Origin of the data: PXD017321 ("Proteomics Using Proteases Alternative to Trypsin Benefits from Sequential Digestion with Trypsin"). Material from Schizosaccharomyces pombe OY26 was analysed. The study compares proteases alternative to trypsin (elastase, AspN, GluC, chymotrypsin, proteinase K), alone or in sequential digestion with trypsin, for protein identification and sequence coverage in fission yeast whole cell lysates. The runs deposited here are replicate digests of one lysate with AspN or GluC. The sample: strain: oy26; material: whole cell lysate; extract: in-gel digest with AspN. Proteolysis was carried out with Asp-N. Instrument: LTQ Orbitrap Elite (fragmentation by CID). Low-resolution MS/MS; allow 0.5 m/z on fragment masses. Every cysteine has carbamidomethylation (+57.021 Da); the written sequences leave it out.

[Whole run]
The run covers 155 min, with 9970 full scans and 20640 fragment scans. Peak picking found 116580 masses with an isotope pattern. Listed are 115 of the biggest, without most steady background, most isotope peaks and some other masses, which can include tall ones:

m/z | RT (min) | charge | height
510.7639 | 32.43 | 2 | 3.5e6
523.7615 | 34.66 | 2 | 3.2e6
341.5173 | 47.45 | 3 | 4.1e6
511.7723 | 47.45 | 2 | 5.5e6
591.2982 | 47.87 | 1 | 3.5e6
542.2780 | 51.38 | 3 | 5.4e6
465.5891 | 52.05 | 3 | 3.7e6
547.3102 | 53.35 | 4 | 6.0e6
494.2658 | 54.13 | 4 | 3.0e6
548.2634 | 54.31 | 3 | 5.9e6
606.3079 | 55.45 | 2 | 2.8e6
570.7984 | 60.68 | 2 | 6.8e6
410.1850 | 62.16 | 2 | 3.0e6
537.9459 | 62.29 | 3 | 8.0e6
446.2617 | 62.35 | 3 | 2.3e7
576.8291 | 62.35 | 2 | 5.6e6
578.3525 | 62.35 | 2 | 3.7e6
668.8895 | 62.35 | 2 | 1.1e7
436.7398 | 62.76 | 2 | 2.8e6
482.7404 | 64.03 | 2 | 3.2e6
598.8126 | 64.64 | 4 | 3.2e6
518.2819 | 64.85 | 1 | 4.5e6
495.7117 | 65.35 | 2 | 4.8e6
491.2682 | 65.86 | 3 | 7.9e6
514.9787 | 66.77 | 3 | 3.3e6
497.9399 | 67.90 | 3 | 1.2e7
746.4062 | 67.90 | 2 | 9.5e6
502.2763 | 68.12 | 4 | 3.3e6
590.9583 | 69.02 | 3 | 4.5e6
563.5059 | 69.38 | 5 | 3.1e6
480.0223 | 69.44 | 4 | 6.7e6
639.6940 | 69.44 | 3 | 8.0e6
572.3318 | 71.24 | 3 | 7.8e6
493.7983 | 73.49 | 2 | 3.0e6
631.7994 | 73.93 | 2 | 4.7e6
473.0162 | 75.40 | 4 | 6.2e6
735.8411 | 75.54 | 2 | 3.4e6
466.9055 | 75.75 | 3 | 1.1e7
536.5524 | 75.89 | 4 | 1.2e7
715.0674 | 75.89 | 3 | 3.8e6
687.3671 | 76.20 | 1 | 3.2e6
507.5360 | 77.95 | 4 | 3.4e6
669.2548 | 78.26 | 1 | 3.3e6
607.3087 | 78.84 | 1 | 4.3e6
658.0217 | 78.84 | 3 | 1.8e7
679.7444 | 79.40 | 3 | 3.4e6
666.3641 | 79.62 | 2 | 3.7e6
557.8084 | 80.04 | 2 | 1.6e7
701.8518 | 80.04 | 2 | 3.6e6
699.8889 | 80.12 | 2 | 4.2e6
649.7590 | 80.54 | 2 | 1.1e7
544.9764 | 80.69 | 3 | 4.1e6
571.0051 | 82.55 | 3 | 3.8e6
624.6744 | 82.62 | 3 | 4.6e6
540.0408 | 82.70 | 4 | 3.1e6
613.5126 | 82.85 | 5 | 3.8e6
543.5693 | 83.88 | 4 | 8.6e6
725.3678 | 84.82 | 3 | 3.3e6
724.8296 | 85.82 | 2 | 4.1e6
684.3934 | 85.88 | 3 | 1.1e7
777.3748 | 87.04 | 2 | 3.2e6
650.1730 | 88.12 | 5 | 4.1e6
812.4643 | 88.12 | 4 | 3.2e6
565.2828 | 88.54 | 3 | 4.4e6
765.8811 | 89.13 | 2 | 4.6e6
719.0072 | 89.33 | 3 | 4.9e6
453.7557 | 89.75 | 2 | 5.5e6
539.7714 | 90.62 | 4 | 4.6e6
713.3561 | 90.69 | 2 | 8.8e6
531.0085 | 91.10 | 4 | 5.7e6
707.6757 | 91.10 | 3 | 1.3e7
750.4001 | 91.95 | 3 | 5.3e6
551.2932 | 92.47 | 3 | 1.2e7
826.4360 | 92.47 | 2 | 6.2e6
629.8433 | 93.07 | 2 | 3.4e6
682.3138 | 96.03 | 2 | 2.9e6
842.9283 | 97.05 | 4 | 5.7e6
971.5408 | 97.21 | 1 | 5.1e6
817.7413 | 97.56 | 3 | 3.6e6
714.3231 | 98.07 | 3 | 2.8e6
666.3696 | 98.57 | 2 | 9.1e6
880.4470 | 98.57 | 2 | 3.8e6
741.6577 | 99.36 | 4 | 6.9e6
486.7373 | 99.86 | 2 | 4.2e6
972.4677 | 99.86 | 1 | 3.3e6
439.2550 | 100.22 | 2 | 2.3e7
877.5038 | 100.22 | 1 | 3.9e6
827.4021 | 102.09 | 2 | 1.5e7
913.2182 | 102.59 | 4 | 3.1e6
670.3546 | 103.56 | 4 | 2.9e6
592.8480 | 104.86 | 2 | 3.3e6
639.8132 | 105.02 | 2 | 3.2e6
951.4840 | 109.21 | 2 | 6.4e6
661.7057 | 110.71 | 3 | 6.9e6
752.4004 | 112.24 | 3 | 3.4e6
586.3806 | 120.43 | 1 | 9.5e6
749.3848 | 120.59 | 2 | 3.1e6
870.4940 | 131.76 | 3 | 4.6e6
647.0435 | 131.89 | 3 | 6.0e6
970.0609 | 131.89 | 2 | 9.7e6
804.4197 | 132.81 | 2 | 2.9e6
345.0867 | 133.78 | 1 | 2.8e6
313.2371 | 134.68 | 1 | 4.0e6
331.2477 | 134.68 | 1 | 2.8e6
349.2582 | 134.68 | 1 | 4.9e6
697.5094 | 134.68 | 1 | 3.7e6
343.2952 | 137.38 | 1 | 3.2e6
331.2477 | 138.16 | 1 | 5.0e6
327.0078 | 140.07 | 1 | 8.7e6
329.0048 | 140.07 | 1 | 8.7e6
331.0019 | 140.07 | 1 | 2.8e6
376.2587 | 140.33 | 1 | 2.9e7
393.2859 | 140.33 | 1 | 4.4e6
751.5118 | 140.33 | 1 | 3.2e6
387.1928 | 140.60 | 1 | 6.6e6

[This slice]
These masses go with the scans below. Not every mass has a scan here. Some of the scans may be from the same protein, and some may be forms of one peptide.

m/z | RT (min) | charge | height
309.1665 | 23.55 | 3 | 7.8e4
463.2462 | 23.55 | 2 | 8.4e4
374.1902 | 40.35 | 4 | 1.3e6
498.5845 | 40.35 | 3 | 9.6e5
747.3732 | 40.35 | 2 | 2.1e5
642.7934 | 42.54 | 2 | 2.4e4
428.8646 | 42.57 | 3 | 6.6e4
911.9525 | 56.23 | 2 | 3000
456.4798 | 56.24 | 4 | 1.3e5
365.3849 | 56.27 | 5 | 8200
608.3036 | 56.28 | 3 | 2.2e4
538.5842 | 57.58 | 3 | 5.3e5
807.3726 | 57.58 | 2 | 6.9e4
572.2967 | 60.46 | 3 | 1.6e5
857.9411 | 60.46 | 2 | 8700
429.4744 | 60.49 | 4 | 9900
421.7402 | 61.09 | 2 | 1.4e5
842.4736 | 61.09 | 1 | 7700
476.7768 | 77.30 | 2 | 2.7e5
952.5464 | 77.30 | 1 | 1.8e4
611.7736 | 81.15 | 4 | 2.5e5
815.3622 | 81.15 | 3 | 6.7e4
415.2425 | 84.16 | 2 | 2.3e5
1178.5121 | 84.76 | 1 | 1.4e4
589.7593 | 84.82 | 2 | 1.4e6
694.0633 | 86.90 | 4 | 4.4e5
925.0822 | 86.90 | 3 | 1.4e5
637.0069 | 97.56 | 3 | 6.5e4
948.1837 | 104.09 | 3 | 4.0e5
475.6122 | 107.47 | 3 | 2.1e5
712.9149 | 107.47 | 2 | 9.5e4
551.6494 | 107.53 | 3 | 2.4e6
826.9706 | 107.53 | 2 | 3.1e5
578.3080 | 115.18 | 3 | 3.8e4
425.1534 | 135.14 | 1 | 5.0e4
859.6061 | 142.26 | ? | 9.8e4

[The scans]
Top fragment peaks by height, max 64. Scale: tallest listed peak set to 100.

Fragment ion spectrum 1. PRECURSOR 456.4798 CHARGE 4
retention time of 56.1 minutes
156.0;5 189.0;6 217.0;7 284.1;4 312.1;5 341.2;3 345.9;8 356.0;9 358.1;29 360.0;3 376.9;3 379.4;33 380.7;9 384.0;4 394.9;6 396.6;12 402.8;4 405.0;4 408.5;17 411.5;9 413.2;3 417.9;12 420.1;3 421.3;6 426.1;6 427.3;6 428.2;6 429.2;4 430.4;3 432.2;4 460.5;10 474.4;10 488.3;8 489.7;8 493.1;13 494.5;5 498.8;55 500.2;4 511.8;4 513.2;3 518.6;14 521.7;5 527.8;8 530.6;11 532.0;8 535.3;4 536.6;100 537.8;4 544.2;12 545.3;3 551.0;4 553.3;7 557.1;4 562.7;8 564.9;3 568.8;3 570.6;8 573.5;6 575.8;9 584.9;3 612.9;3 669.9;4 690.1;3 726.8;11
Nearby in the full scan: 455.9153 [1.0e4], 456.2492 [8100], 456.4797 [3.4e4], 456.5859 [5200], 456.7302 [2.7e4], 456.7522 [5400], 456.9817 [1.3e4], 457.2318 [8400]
Putative IDs:
* DTIDTKNPEKYFSKH 0.99
From: Peroxiredoxin tpx1 (tpx1, O74887)
Assignments: y1 +H (156.0); y2 +K (284.1); y8^2 (518.6); y8^3 (345.9); y11^3 +TKN (460.5); y13^3 +ID (536.6); b2 +DT (217.0); b12^2 (726.8); y12^3 or b9-18^2 (498.8)

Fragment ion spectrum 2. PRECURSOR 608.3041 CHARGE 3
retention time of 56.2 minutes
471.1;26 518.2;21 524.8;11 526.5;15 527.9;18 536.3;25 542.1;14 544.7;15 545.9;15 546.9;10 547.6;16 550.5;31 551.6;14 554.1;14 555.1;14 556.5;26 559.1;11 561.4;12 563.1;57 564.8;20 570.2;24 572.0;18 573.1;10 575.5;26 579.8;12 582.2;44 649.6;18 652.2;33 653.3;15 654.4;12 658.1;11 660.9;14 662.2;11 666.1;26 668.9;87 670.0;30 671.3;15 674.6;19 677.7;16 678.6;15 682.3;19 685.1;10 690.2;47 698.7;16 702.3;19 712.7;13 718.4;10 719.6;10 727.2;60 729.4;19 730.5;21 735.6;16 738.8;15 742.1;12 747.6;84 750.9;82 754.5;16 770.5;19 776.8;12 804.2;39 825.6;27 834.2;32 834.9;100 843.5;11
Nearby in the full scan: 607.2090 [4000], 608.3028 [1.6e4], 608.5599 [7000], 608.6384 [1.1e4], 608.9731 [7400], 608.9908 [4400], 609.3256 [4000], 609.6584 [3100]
Putative IDs:
* DTIDTKNPEKYFSKH 0.99
From: Peroxiredoxin tpx1 (tpx1, O74887)
Assignments: y9^2 (575.5); y11^2 +TK (690.2); y12^2 +D (747.6); y13^2 +I (804.2); b10^2 (572.0); b12^2 +YF (727.2); b14^2 +SK (834.9); y4 or y8^2 (518.2)

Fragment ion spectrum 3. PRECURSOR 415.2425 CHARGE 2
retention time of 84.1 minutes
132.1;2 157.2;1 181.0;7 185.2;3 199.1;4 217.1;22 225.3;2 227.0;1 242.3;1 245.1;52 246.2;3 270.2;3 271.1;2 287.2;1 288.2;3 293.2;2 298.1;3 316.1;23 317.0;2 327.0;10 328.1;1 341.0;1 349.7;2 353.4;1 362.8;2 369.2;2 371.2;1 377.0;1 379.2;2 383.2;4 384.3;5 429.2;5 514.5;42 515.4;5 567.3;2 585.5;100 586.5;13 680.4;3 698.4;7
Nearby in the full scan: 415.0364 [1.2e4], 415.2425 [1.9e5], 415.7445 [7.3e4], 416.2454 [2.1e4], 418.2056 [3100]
Putative IDs:
* DEALRLL 0.99
From: Peroxiredoxin tpx1 (tpx1, O74887) (or a close relative)
Assignments: y4 (514.5); y5 +A (585.5); b2 +DE (245.1); b3 +A (316.1); b4 +L (429.2); b6 +RL (698.4); y3-17 (384.3); b3-18 (298.1); b6-18 (680.4); a2 (217.1); a3 (288.2); y4 isotope (515.4); y5 isotope (586.5)

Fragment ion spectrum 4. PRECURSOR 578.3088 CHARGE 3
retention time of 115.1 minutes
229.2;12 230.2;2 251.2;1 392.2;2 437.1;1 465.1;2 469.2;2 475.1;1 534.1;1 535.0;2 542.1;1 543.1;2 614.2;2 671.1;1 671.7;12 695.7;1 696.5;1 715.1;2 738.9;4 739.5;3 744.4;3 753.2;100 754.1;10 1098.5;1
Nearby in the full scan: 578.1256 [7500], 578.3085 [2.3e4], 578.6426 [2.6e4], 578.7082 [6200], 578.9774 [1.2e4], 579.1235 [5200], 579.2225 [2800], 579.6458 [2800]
Putative IDs:
* DYKGKWVFLGFYPL 0.60
* none of these 0.40
From: Peroxiredoxin tpx1 (tpx1, O74887), if the peptide is right
Assignments: y2 +PL (229.2); y3 +Y (392.2); b11^2 (671.7); b12^2 +Y (753.2); b13^3 +P (535.0); y8-18^2 (469.2)

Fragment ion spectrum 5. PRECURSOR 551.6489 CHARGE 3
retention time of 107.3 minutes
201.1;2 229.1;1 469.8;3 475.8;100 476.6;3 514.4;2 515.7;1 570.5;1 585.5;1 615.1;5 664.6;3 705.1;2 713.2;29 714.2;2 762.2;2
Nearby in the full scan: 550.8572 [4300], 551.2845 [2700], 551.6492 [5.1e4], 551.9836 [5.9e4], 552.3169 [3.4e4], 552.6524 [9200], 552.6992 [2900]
Putative IDs:
* DLPVGRSVDEALRLL 0.99
From: Peroxiredoxin tpx1 (tpx1, O74887)
Assignments: y4 (514.4); y5 +A (585.5); y11^2 (615.1); y12^2 +V (664.6); y13^2 +P (713.2); y13^3 (475.8); b2 +DL (229.1)

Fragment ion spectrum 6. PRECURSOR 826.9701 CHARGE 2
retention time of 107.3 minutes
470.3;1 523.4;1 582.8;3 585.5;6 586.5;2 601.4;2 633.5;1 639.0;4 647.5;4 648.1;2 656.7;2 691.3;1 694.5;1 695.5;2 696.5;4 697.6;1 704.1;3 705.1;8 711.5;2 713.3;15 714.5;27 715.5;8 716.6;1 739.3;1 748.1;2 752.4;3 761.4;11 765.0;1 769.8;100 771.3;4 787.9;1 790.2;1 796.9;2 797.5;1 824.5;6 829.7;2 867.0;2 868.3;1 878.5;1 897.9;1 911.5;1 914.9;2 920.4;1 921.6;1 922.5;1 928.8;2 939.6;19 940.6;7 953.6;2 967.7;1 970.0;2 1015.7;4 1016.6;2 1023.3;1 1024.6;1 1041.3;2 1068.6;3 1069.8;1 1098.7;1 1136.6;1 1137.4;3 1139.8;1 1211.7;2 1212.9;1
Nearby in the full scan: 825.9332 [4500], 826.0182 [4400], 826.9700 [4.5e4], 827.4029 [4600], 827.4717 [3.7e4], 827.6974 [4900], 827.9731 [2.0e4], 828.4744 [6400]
Putative IDs:
* DLPVGRSVDEALRLL 0.99
From: Peroxiredoxin tpx1 (tpx1, O74887)
Assignments: y5 (585.5); y6 +E (714.5); y7 +D (829.7); y9 +SV (1015.7); y13^2 (713.3); y14^2 +L (769.8); b8 (824.5); b9 +D (939.6); b10 +E (1068.6); b13^2 +ALR (705.1); y6-18 (696.5); y11-17 (1211.7); y6-18 isotope (697.6); y6 isotope (715.5); b9 isotope (940.6); y9 isotope (1016.6); y11-17 isotope (1212.9)

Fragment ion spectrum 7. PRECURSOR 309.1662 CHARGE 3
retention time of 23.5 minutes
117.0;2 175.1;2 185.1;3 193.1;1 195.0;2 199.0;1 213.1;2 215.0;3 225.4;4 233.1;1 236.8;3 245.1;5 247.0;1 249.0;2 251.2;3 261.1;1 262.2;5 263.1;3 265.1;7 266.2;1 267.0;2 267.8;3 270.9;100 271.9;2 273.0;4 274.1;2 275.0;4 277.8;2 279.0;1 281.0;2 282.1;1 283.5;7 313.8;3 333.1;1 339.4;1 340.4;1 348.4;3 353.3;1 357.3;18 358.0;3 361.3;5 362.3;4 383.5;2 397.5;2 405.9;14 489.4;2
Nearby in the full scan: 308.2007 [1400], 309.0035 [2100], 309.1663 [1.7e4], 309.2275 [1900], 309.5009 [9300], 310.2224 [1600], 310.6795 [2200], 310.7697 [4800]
Putative IDs:
* DPSHKVSR 0.99
From: Peroxiredoxin tpx1 (tpx1, O74887)
Assignments: y2 +SR (262.2); y3 +V (361.3); y5^2 +HK (313.8); y6^2 +S (357.3); y7^2 +P (405.9); y7^3 (270.9); a2 (185.1)

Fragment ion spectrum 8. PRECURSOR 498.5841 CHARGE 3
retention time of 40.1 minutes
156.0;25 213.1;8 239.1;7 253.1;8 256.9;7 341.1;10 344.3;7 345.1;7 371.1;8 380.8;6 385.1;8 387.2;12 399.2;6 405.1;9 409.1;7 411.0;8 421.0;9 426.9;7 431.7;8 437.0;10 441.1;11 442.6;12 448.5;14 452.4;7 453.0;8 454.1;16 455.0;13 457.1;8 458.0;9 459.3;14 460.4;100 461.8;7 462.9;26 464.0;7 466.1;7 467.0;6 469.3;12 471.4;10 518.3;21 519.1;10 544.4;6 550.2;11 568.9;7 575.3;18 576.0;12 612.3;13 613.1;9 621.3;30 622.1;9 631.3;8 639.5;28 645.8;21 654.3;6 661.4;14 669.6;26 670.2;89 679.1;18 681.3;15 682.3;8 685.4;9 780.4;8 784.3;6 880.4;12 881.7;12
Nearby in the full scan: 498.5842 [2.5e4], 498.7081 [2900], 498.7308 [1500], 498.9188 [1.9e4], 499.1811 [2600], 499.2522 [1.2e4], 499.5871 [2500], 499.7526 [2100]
Compared with scan 2, the neutral mass is about 329.16 Da lighter. Shared peaks include that scan's y9^2. Shifted by that mass, divided by the ion's charge: scan 2's b14^2 to 670.2 (b11^2 here), y13^2 to 639.5 (y10^2 here).
Putative IDs:
* DTKNPEKYFSKH 0.99
From: Peroxiredoxin tpx1 (tpx1, O74887)
Assignments: y1 +H (156.0); y3 +SK (371.1); y5 +YF (681.3); y6^2 +K (405.1); y9^2 +NPE (575.3); y10^2 +K (639.5); y11^3 +T (460.4); b3 +DTK (345.1); b4 +N (459.3); b6 +PE (685.4); b11^2 (670.2); b4-18 or b11-18^3 (441.1); y4 or y8^2 (518.3); y5 isotope (682.3)

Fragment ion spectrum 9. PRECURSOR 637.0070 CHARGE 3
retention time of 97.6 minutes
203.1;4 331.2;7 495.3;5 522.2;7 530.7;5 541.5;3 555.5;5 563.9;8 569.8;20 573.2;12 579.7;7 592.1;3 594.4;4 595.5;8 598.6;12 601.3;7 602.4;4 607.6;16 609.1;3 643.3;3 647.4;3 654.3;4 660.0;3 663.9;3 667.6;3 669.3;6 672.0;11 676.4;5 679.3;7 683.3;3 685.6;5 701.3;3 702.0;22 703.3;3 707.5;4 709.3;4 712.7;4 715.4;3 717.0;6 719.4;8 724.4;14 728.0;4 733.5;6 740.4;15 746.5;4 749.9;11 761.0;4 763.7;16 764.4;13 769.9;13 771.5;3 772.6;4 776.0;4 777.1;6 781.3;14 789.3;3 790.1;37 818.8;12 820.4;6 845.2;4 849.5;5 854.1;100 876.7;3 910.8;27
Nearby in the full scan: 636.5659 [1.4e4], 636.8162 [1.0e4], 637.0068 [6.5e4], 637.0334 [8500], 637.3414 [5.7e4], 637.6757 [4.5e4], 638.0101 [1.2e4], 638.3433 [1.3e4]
Putative IDs:
* DFKGTAVVNGAFEEIKLA 0.99
From: Peroxiredoxin tpx1 (tpx1, O74887)
Assignments: y2 +LA (203.1); y3 +K (331.2); y5 +EI (573.2); y7 +FE (849.5); b7 (719.4); b10^2 +VNG (495.3); b15^2 (790.1); b16^2 +K (854.1); b16^3 (569.8); b17^2 +L (910.8); b17^3 (607.6); y13-18^2 (672.0); b14-18^2 (724.4); b12-18^2 or y11^2 (595.5)

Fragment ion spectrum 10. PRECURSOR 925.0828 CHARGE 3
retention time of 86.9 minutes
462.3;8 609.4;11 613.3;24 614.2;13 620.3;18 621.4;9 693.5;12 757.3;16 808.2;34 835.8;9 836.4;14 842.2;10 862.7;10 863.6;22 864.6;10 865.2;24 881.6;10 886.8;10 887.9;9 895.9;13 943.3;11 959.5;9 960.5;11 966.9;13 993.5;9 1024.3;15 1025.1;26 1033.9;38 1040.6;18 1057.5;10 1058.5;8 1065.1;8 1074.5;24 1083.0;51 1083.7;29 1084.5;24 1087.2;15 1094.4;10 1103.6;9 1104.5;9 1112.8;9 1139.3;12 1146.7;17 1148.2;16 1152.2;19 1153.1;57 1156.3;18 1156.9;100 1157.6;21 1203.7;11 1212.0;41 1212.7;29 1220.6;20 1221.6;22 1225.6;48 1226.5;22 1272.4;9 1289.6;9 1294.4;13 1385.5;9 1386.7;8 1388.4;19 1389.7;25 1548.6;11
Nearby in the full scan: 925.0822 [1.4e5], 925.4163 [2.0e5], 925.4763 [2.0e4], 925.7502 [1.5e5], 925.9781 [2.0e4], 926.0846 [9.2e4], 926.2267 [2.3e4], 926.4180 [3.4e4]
Putative IDs:
* DAFQFVEEHGEVCPANWHKGSDTI 0.99
From: Peroxiredoxin tpx1 (tpx1, O74887)
Assignments: y6 (620.3); y7 +H (757.3); y8 +W (943.3); y9 +N (1057.5); y11 +PA (1225.6); y11^2 (613.3); y12 +C (1385.5); y12^2 (693.5); y15^2 +GEV (835.8); y18^2 +EEH (1033.9); y19^2 +V (1083.0); y20^2 +F (1156.9); y21^2 +Q (1220.6); y22^2 +F (1294.4); y23^3 +A (886.8); b4 (462.3); b5 +F (609.4); b9 (1103.6); b11 +GE (1289.6); b12 +V (1388.4); b13 +C (1548.6); b23^3 (881.6); y21-18^3 (808.2); y6 isotope (621.4); y9 isotope (1058.5); y11 isotope (1226.5); y12 isotope (1386.7)

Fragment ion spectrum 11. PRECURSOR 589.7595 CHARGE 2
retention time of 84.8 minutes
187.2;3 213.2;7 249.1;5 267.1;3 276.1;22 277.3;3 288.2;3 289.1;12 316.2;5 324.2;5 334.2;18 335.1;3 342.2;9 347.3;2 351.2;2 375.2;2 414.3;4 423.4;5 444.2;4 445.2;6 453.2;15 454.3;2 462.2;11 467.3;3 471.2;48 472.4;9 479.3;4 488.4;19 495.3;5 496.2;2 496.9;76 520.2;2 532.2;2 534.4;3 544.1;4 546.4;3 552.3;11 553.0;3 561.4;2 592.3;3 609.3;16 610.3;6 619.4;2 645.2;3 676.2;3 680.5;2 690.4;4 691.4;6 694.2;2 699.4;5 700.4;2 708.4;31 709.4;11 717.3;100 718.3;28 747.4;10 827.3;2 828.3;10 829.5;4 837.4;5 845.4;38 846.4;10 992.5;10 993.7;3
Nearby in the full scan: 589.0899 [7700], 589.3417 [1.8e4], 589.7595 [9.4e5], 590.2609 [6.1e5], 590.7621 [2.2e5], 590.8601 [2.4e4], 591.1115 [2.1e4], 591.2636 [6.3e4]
Compared with scan 10, this peptide measures about 1594.72 Da lighter. Shared peaks include that scan's b4 and b5. Shifted by that mass, divided by the ion's charge: that scan's y22^2 to 496.9 (y8^2 here).
Putative IDs:
* DAFQFVEEHG 0.99
From: Peroxiredoxin tpx1 (tpx1, O74887)
Assignments: y2 +HG (213.2); y3 +E (342.2); y4 +E (471.2); y6 +FV (717.3); y7 +Q (845.4); y8 +F (992.5); y8^2 (496.9); b2 +DA (187.2); b3 +F (334.2); b4 +Q (462.2); b5 +F (609.3); b6 +V (708.4); b7 +E (837.4); y3-18 (324.2); y4-18 (453.2); y6-18 (699.4); y7-18 (827.3); y7-17 (828.3); b3-18 (316.2); b4-18 (444.2); b4-17 (445.2); b5-17 (592.3); b6-18 (690.4); b6-17 (691.4); y5-18 or b9^2 (552.3); y4-18 isotope (454.3); y4 isotope (472.4); b5 isotope (610.3); y6-18 isotope (700.4); b6 isotope (709.4); y6 isotope (718.3); y7-17 isotope (829.5); y7 isotope (846.4); y8 isotope (993.7)

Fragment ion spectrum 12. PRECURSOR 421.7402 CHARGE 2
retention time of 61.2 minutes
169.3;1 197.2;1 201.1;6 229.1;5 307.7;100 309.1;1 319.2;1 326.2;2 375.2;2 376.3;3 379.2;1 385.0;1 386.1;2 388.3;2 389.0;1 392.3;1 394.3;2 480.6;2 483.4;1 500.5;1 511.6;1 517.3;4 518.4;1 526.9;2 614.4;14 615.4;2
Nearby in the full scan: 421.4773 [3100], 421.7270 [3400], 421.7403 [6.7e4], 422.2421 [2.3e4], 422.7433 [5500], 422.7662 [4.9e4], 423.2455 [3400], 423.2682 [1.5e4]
Putative IDs:
* DLPVGRSV 0.85
* DLPQTRL 0.05
From: Peroxiredoxin tpx1 (tpx1, O74887)
Assignments for the leading candidate: y5 (517.3); y6 +P (614.4); y6^2 (307.7); b2 +DL (229.1); a2 (201.1); y5 isotope (518.4); y6 isotope (615.4)

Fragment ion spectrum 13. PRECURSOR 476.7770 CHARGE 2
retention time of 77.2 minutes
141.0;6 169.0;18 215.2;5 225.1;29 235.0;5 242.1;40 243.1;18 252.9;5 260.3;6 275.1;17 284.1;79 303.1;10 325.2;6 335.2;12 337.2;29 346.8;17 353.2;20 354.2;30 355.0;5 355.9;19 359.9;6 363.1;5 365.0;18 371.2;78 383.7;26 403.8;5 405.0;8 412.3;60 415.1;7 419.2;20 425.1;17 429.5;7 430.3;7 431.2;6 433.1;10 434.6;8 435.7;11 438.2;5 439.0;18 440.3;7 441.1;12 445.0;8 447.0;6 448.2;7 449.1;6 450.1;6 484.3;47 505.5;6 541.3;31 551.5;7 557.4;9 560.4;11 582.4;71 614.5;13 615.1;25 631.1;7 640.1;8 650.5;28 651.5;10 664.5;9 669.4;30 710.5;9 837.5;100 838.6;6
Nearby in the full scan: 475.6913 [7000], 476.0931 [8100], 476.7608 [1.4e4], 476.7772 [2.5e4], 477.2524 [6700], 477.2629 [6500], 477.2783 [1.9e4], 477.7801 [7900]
Putative IDs:
* [Acetyl]-SLQIGKPAP 0.99
From: Peroxiredoxin tpx1 (tpx1, O74887)
Assignments: y3 +PAP (284.1); y4 +K (412.3); y6 +IG (582.4); y7 +Q (710.5); y7^2 (355.9); b3 +[Acetyl]-SLQ (371.2); b4 +I (484.3); b5 +G (541.3); b6 +K (669.4); b6^2 (335.2); b7^2 +P (383.7); b8 +A (837.5); b8^2 (419.2); y2-18 (169.0); b2-18 (225.1); b3-18 (353.2); b3-17 (354.2); a2 (215.2); b8 isotope (838.6)

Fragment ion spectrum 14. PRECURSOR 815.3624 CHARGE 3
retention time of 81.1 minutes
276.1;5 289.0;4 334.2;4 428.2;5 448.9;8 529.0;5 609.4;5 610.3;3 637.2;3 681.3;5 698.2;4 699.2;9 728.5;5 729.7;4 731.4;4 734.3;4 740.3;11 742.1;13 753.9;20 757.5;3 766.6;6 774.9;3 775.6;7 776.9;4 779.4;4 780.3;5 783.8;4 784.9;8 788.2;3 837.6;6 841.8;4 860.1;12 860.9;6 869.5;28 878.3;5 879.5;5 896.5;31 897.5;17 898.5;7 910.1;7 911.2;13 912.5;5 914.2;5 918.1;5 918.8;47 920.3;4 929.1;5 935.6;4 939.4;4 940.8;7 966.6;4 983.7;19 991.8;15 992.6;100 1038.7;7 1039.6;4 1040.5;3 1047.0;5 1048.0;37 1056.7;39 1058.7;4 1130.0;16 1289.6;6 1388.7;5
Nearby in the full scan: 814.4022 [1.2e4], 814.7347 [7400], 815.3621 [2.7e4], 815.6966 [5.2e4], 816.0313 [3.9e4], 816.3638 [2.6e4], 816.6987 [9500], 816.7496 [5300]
Against scan 10, this peptide measures about 329.16 Da lighter. The peaks in common include scan 10's b5, b11 and b12. Shifted by that mass, divided by the ion's charge: scan 10's y9 to 728.5 (y6 here), y11 to 896.5 (y8 here), y11^2 to 448.9 (y8^2 here), y12 to 1056.7 (y9 here), y12^2 to 529.0 (y9^2 here).
Putative IDs:
* DAFQFVEEHGEVCPANWHKGS 0.99
From: Peroxiredoxin tpx1 (tpx1, O74887)
Assignments: y6 (728.5); y8 +PA (896.5); y8^2 (448.9); y9 +C (1056.7); y9^2 (529.0); y13^2 (740.3); y16^2 +VEE (918.8); y17^2 +F (991.8); b3 +DAF (334.2); b5 +QF (609.4); b7 +VE (837.6); b8 +E (966.6); b11 +HGE (1289.6); b12 +V (1388.7); y15-18^2 (860.1); y8 isotope (897.5)

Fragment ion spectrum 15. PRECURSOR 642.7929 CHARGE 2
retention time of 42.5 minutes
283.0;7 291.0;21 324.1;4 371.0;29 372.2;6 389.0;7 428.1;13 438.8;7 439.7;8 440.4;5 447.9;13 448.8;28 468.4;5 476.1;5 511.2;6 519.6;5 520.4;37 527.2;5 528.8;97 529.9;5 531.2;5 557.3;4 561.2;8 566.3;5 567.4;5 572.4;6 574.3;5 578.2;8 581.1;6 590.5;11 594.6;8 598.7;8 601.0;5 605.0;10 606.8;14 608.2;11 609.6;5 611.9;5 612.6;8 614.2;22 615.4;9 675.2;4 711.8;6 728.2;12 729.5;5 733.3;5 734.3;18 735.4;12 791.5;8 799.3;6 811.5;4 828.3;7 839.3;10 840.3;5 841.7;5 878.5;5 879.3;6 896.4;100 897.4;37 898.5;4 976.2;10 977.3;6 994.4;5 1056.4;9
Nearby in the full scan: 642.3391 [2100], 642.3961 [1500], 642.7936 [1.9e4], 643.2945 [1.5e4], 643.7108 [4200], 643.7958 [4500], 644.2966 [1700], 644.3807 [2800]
Compared with scan 14, this peptide measures about 1159.49 Da lighter. Recurring here: that scan's y6, y8, y8^2, y9 and y9^2.
Putative IDs:
* EVCPANWHKGS 0.99
From: Peroxiredoxin tpx1 (tpx1, O74887)
Assignments: y3 +KGS (291.0); y4 +H (428.1); y5 +W (614.2); y6 +N (728.2); y7 +A (799.3); y8 +P (896.4); y8^2 (448.8); y9 +C (1056.4); y9^2 (528.8); y10^2 +V (578.2); b3 +EVC (389.0); b8 (994.4); b10^2 +KG (590.5); y8-17 (879.3); y8-18^2 (439.7); b3-18 (371.0); b7-18 (839.3); b3-18 isotope (372.2); y8 isotope (897.4)

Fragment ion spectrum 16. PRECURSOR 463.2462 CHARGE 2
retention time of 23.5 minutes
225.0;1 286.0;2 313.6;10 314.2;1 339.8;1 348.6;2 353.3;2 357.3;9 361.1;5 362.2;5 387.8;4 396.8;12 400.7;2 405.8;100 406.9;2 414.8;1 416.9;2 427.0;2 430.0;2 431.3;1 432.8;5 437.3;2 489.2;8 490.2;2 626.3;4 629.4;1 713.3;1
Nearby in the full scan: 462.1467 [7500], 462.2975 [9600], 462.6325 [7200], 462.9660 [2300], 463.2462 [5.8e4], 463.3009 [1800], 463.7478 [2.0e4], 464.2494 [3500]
The same neutral mass as scan 7, at another charge and at about the same time. The peaks in common include scan 7's y3, y5^2, y6^2 and y7^2.
Putative IDs:
* DPSHKVSR 0.99
From: Peroxiredoxin tpx1 (tpx1, O74887)
Assignments: y3 +VSR (361.1); y4 +K (489.2); y5 +H (626.3); y5^2 (313.6); y6^2 +S (357.3); y7^2 +P (405.8); y7-18^2 (396.8); y4 isotope (490.2)

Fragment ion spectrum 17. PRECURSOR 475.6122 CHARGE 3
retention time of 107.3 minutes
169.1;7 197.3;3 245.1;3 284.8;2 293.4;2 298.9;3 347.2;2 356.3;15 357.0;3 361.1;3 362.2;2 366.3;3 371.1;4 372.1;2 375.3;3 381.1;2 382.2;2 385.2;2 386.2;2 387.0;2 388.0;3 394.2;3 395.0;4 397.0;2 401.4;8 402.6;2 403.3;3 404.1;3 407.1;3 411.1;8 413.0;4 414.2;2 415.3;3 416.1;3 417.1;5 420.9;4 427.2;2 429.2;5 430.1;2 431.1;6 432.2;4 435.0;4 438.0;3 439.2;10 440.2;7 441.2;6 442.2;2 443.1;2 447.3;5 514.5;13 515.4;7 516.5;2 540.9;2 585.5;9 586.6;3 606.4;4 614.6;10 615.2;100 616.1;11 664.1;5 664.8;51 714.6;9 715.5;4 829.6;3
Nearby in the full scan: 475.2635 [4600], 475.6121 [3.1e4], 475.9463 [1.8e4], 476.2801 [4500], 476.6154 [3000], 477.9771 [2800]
Relative to scan 5, the neutral mass is about 228.11 Da lighter. Recurring here: scan 5's y4, y5, y11^2 and y12^2.
Putative IDs:
* PVGRSVDEALRLL 0.99
From: Peroxiredoxin tpx1 (tpx1, O74887)
Assignments: y3 +RLL (401.4); y4 +L (514.5); y5 +A (585.5); y6 +E (714.6); y7 +D (829.6); y11^2 (615.2); y12^2 +V (664.8); b2 +PV (197.3); b7^2 (356.3); y3 isotope (402.6); y6 isotope (715.5)

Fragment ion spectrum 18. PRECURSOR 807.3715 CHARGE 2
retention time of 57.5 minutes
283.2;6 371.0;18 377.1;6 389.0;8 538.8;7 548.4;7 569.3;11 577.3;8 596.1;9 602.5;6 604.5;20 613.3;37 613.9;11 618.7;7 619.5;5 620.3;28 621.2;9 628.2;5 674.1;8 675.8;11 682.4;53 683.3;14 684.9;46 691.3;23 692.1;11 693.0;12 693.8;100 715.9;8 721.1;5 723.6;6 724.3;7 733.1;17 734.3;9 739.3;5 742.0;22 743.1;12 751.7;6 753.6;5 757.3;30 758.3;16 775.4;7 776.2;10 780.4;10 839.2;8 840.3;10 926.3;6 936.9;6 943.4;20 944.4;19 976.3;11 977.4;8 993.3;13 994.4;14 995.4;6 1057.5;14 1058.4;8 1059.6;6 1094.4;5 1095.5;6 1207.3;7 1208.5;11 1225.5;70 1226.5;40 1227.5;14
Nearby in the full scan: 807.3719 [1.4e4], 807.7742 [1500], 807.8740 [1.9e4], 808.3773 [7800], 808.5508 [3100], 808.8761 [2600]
Against scan 15, the neutral mass is about 329.16 Da heavier. Recurring here: scan 15's b3 and b8. Shifted by that mass: scan 15's y3 to 620.3 (y6 here), y4 to 757.3 (y7 here), y5 to 943.4 (y8 here), y6 to 1057.5 (y9 here), y8 to 1225.5 (y11 here).
Putative IDs:
* EVCPANWHKGSDTI 0.99
From: Peroxiredoxin tpx1 (tpx1, O74887)
Assignments: y6 (620.3); y7 +H (757.3); y8 +W (943.4); y9 +N (1057.5); y11 +PA (1225.5); y11^2 (613.3); y12^2 +C (693.8); b3 +EVC (389.0); b8 (994.4); b12^2 (691.3); b13^2 +T (742.0); y7-18 (739.3); y8-17 (926.3); y11-17 (1208.5); b3-18 (371.0); b7-18 (839.2); b7-17 (840.3); b8-18 (976.3); b12-18^2 (682.4); a9 (1094.4); y6 isotope (621.2); y7 isotope (758.3); b8-18 isotope (977.4); b8 isotope (995.4); y9 isotope (1058.4); y11 isotope (1226.5)

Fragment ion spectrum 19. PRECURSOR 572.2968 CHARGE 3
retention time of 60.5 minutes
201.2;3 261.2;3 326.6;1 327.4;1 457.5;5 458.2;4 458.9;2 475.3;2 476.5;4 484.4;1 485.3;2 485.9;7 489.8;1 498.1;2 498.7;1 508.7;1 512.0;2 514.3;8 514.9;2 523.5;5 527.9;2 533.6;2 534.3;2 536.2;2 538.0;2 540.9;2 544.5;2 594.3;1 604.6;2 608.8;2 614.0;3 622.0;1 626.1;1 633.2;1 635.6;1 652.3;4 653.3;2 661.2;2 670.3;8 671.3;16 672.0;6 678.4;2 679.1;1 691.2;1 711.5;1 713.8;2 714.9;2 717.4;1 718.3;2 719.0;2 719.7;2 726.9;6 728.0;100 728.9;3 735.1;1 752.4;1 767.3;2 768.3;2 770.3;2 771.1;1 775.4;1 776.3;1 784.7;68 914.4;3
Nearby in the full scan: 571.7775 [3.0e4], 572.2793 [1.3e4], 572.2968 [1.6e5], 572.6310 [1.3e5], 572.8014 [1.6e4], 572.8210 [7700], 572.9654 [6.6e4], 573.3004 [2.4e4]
Putative IDs:
* DPSHKVSRDYGVLIE 0.90
From: Peroxiredoxin tpx1 (tpx1, O74887)
Assignments: y2 +IE (261.2); b12^2 (671.3); b13^2 +L (728.0); b14^2 +I (784.7)

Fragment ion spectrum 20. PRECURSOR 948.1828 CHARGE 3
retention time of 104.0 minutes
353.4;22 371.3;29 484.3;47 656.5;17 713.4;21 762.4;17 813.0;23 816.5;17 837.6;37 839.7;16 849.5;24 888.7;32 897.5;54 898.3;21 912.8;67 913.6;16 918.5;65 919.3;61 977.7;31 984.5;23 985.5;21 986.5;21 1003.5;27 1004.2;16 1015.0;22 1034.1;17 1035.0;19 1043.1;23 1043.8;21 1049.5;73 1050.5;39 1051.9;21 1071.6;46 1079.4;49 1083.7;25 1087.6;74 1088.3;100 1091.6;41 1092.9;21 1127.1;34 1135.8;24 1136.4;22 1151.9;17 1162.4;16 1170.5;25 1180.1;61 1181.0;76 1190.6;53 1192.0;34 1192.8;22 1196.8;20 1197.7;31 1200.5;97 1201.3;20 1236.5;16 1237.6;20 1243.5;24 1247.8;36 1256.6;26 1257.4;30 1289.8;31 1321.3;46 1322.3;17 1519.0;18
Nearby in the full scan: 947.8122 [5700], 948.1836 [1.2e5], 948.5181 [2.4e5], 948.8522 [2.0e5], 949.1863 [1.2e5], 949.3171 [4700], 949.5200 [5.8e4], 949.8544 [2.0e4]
Against scan 13, the neutral mass is about 1889.99 Da heavier. Shared peaks include scan 13's b3, b4 and b8.
Putative IDs:
* [Acetyl]-SLQIGKPAPDFKGTAVVNGAFEEIKLA 0.99
From: Peroxiredoxin tpx1 (tpx1, O74887)
Assignments: y7 (849.5); y9 +GA (977.7); y10 +N (1091.6); y11 +V (1190.6); y12 +V (1289.8); y15 +GTA (1519.0); y17^2 +FK (897.5); y19^2 +PD (1003.5); y21^2 +PA (1087.6); y22^2 +K (1151.9); y23^2 +G (1180.1); y24^2 +I (1236.5); b3 +[Acetyl]-SLQ (371.3); b4 +I (484.3); b8 (837.6); b10 +PD (1049.5); b11 +F (1196.8); b21^2 (1071.6); b22^2 +E (1135.8); b23^2 +E (1200.5); b24^2 +I (1256.6); b24-18^2 (1247.8); b10 isotope (1050.5)

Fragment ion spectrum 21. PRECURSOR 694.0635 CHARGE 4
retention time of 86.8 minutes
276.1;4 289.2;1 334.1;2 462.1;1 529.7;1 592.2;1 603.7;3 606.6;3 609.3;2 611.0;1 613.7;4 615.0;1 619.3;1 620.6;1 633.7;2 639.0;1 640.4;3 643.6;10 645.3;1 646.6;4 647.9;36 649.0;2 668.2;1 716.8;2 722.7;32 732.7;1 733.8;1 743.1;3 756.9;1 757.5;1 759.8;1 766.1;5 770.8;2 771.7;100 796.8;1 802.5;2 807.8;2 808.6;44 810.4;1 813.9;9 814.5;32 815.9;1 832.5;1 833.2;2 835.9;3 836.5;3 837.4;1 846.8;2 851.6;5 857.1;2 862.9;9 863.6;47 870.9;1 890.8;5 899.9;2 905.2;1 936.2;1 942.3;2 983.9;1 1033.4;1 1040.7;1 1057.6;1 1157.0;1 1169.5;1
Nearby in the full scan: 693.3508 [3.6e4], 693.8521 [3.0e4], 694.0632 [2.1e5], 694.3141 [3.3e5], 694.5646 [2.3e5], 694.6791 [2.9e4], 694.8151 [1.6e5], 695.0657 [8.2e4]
Putative IDs:
* DAFQFVEEHGEVCPANWHKGSDTI 0.99
From: Peroxiredoxin tpx1 (tpx1, O74887)
Assignments: y13^2 (743.1); y15^2 +GE (835.9); y17^3 +EH (646.6); y19^3 +VE (722.7); y20^3 +F (771.7); y22^3 +FQ (862.9); b5 (609.3); y21^3 or b14-18^2 (813.9)

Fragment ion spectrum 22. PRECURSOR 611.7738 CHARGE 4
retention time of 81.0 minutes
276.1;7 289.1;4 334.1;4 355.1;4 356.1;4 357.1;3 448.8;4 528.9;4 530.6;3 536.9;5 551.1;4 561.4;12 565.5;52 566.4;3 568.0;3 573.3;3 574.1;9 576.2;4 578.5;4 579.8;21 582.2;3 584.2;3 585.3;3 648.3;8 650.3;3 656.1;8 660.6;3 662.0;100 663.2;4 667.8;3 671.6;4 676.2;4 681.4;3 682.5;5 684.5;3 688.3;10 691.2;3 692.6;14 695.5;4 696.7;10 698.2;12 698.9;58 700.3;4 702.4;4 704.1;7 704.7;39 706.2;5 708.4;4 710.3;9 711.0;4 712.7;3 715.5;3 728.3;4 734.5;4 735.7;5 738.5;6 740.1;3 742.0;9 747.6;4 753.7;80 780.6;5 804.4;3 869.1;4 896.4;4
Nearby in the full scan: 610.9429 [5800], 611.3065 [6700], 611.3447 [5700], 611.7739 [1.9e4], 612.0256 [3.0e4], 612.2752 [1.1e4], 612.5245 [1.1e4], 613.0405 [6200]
The same neutral mass as scan 14, in a different charge state and at about the same time. The peaks in common include that scan's b3, y6 and y8.
Putative IDs:
* DAFQFVEEHGEVCPANWHKGS 0.99
From: Peroxiredoxin tpx1 (tpx1, O74887)
Assignments: y6 (728.3); y8 +PA (896.4); y15^3 (579.8); y17^3 +FV (662.0); y18^3 +Q (704.7); y19^3 +F (753.7); b3 +DAF (334.1); b6 +QFV (708.4); y6-18 (710.3)

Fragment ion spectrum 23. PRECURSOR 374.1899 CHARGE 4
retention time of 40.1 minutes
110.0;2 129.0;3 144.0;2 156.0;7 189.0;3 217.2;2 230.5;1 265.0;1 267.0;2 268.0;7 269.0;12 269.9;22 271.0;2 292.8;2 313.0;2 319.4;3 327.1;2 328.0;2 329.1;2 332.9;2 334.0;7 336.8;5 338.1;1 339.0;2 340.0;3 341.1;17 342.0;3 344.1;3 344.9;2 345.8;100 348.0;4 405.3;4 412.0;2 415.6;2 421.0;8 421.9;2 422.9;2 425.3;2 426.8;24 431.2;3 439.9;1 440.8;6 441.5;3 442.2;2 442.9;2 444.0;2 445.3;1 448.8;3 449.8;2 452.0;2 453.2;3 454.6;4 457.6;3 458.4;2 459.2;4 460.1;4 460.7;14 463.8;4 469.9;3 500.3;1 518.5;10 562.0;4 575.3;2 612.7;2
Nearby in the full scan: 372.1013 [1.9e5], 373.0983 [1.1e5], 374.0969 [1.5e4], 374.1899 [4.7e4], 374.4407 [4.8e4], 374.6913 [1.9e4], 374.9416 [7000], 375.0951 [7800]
Same neutral mass as scan 8, at another charge and at about the same time. Shared peaks include that scan's b4, y1 and y6^2.
Putative IDs:
* DTKNPEKYFSKH 0.99
From: Peroxiredoxin tpx1 (tpx1, O74887)
Assignments: y1 +H (156.0); y5^2 (341.1); y6^2 +K (405.3); y7^2 +E (469.9); y8^3 +P (345.8); y10^3 +KN (426.8); b4 (459.2); y7-18^2 or y11^3 (460.7); y8^2 or y4 (518.5)

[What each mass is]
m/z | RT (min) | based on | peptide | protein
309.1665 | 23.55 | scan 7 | DPSHKVSR | tpx1
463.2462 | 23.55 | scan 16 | DPSHKVSR | tpx1
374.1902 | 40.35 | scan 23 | DTKNPEKYFSKH | tpx1
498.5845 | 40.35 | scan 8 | DTKNPEKYFSKH | tpx1
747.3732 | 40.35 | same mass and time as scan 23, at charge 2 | DTKNPEKYFSKH | tpx1
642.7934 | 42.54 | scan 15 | EVCPANWHKGS | tpx1
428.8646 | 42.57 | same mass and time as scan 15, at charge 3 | EVCPANWHKGS | tpx1
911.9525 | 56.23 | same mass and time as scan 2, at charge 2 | DTIDTKNPEKYFSKH | tpx1
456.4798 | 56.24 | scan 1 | DTIDTKNPEKYFSKH | tpx1
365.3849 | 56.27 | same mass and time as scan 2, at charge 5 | DTIDTKNPEKYFSKH | tpx1
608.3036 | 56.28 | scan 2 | DTIDTKNPEKYFSKH | tpx1
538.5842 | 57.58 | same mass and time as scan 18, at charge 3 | EVCPANWHKGSDTI | tpx1
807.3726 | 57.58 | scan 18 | EVCPANWHKGSDTI | tpx1
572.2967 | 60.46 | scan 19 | DPSHKVSRDYGVLIE | tpx1
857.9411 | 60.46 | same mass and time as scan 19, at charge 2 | DPSHKVSRDYGVLIE | tpx1
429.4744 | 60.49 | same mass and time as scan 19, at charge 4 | DPSHKVSRDYGVLIE | tpx1
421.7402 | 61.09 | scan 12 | DLPVGRSV | tpx1
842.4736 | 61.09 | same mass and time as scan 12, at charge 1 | DLPVGRSV | tpx1
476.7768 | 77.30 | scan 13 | [Acetyl]-SLQIGKPAP | tpx1
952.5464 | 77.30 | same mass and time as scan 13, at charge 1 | [Acetyl]-SLQIGKPAP | tpx1
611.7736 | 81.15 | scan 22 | DAFQFVEEHGEVCPANWHKGS | tpx1
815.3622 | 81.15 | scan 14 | DAFQFVEEHGEVCPANWHKGS | tpx1
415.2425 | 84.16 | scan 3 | DEALRLL | tpx1 (or a close relative)
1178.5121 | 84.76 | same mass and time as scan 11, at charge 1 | DAFQFVEEHG | tpx1
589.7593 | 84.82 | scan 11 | DAFQFVEEHG | tpx1
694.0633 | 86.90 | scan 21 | DAFQFVEEHGEVCPANWHKGSDTI | tpx1
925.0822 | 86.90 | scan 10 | DAFQFVEEHGEVCPANWHKGSDTI | tpx1
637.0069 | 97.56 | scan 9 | DFKGTAVVNGAFEEIKLA | tpx1
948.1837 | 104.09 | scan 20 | [Acetyl]-SLQIGKPAPDFKGTAVVNGAFEEIKLA | tpx1
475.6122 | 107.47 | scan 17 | PVGRSVDEALRLL | tpx1
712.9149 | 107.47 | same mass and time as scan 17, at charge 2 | PVGRSVDEALRLL | tpx1
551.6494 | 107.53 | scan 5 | DLPVGRSVDEALRLL | tpx1
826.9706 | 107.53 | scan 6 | DLPVGRSVDEALRLL | tpx1
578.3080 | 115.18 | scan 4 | DYKGKWVFLGFYPL (uncertain) | tpx1, if the peptide is right
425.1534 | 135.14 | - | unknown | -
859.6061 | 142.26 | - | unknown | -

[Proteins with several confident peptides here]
- Scans 1, 2, 3, 5, 6, 7, 8, 9, 10, 11, 12, 13, 14, 15, 16, 17, 18, 19, 20, 21, 22 and 23: 16 peptides of Peroxiredoxin tpx1 (tpx1, O74887). These scans cover residues 2-28, 103-117 and 142-192 of its 192 residues. 1 of the peptides could also come from a close relative. Scan 4 may belong here too.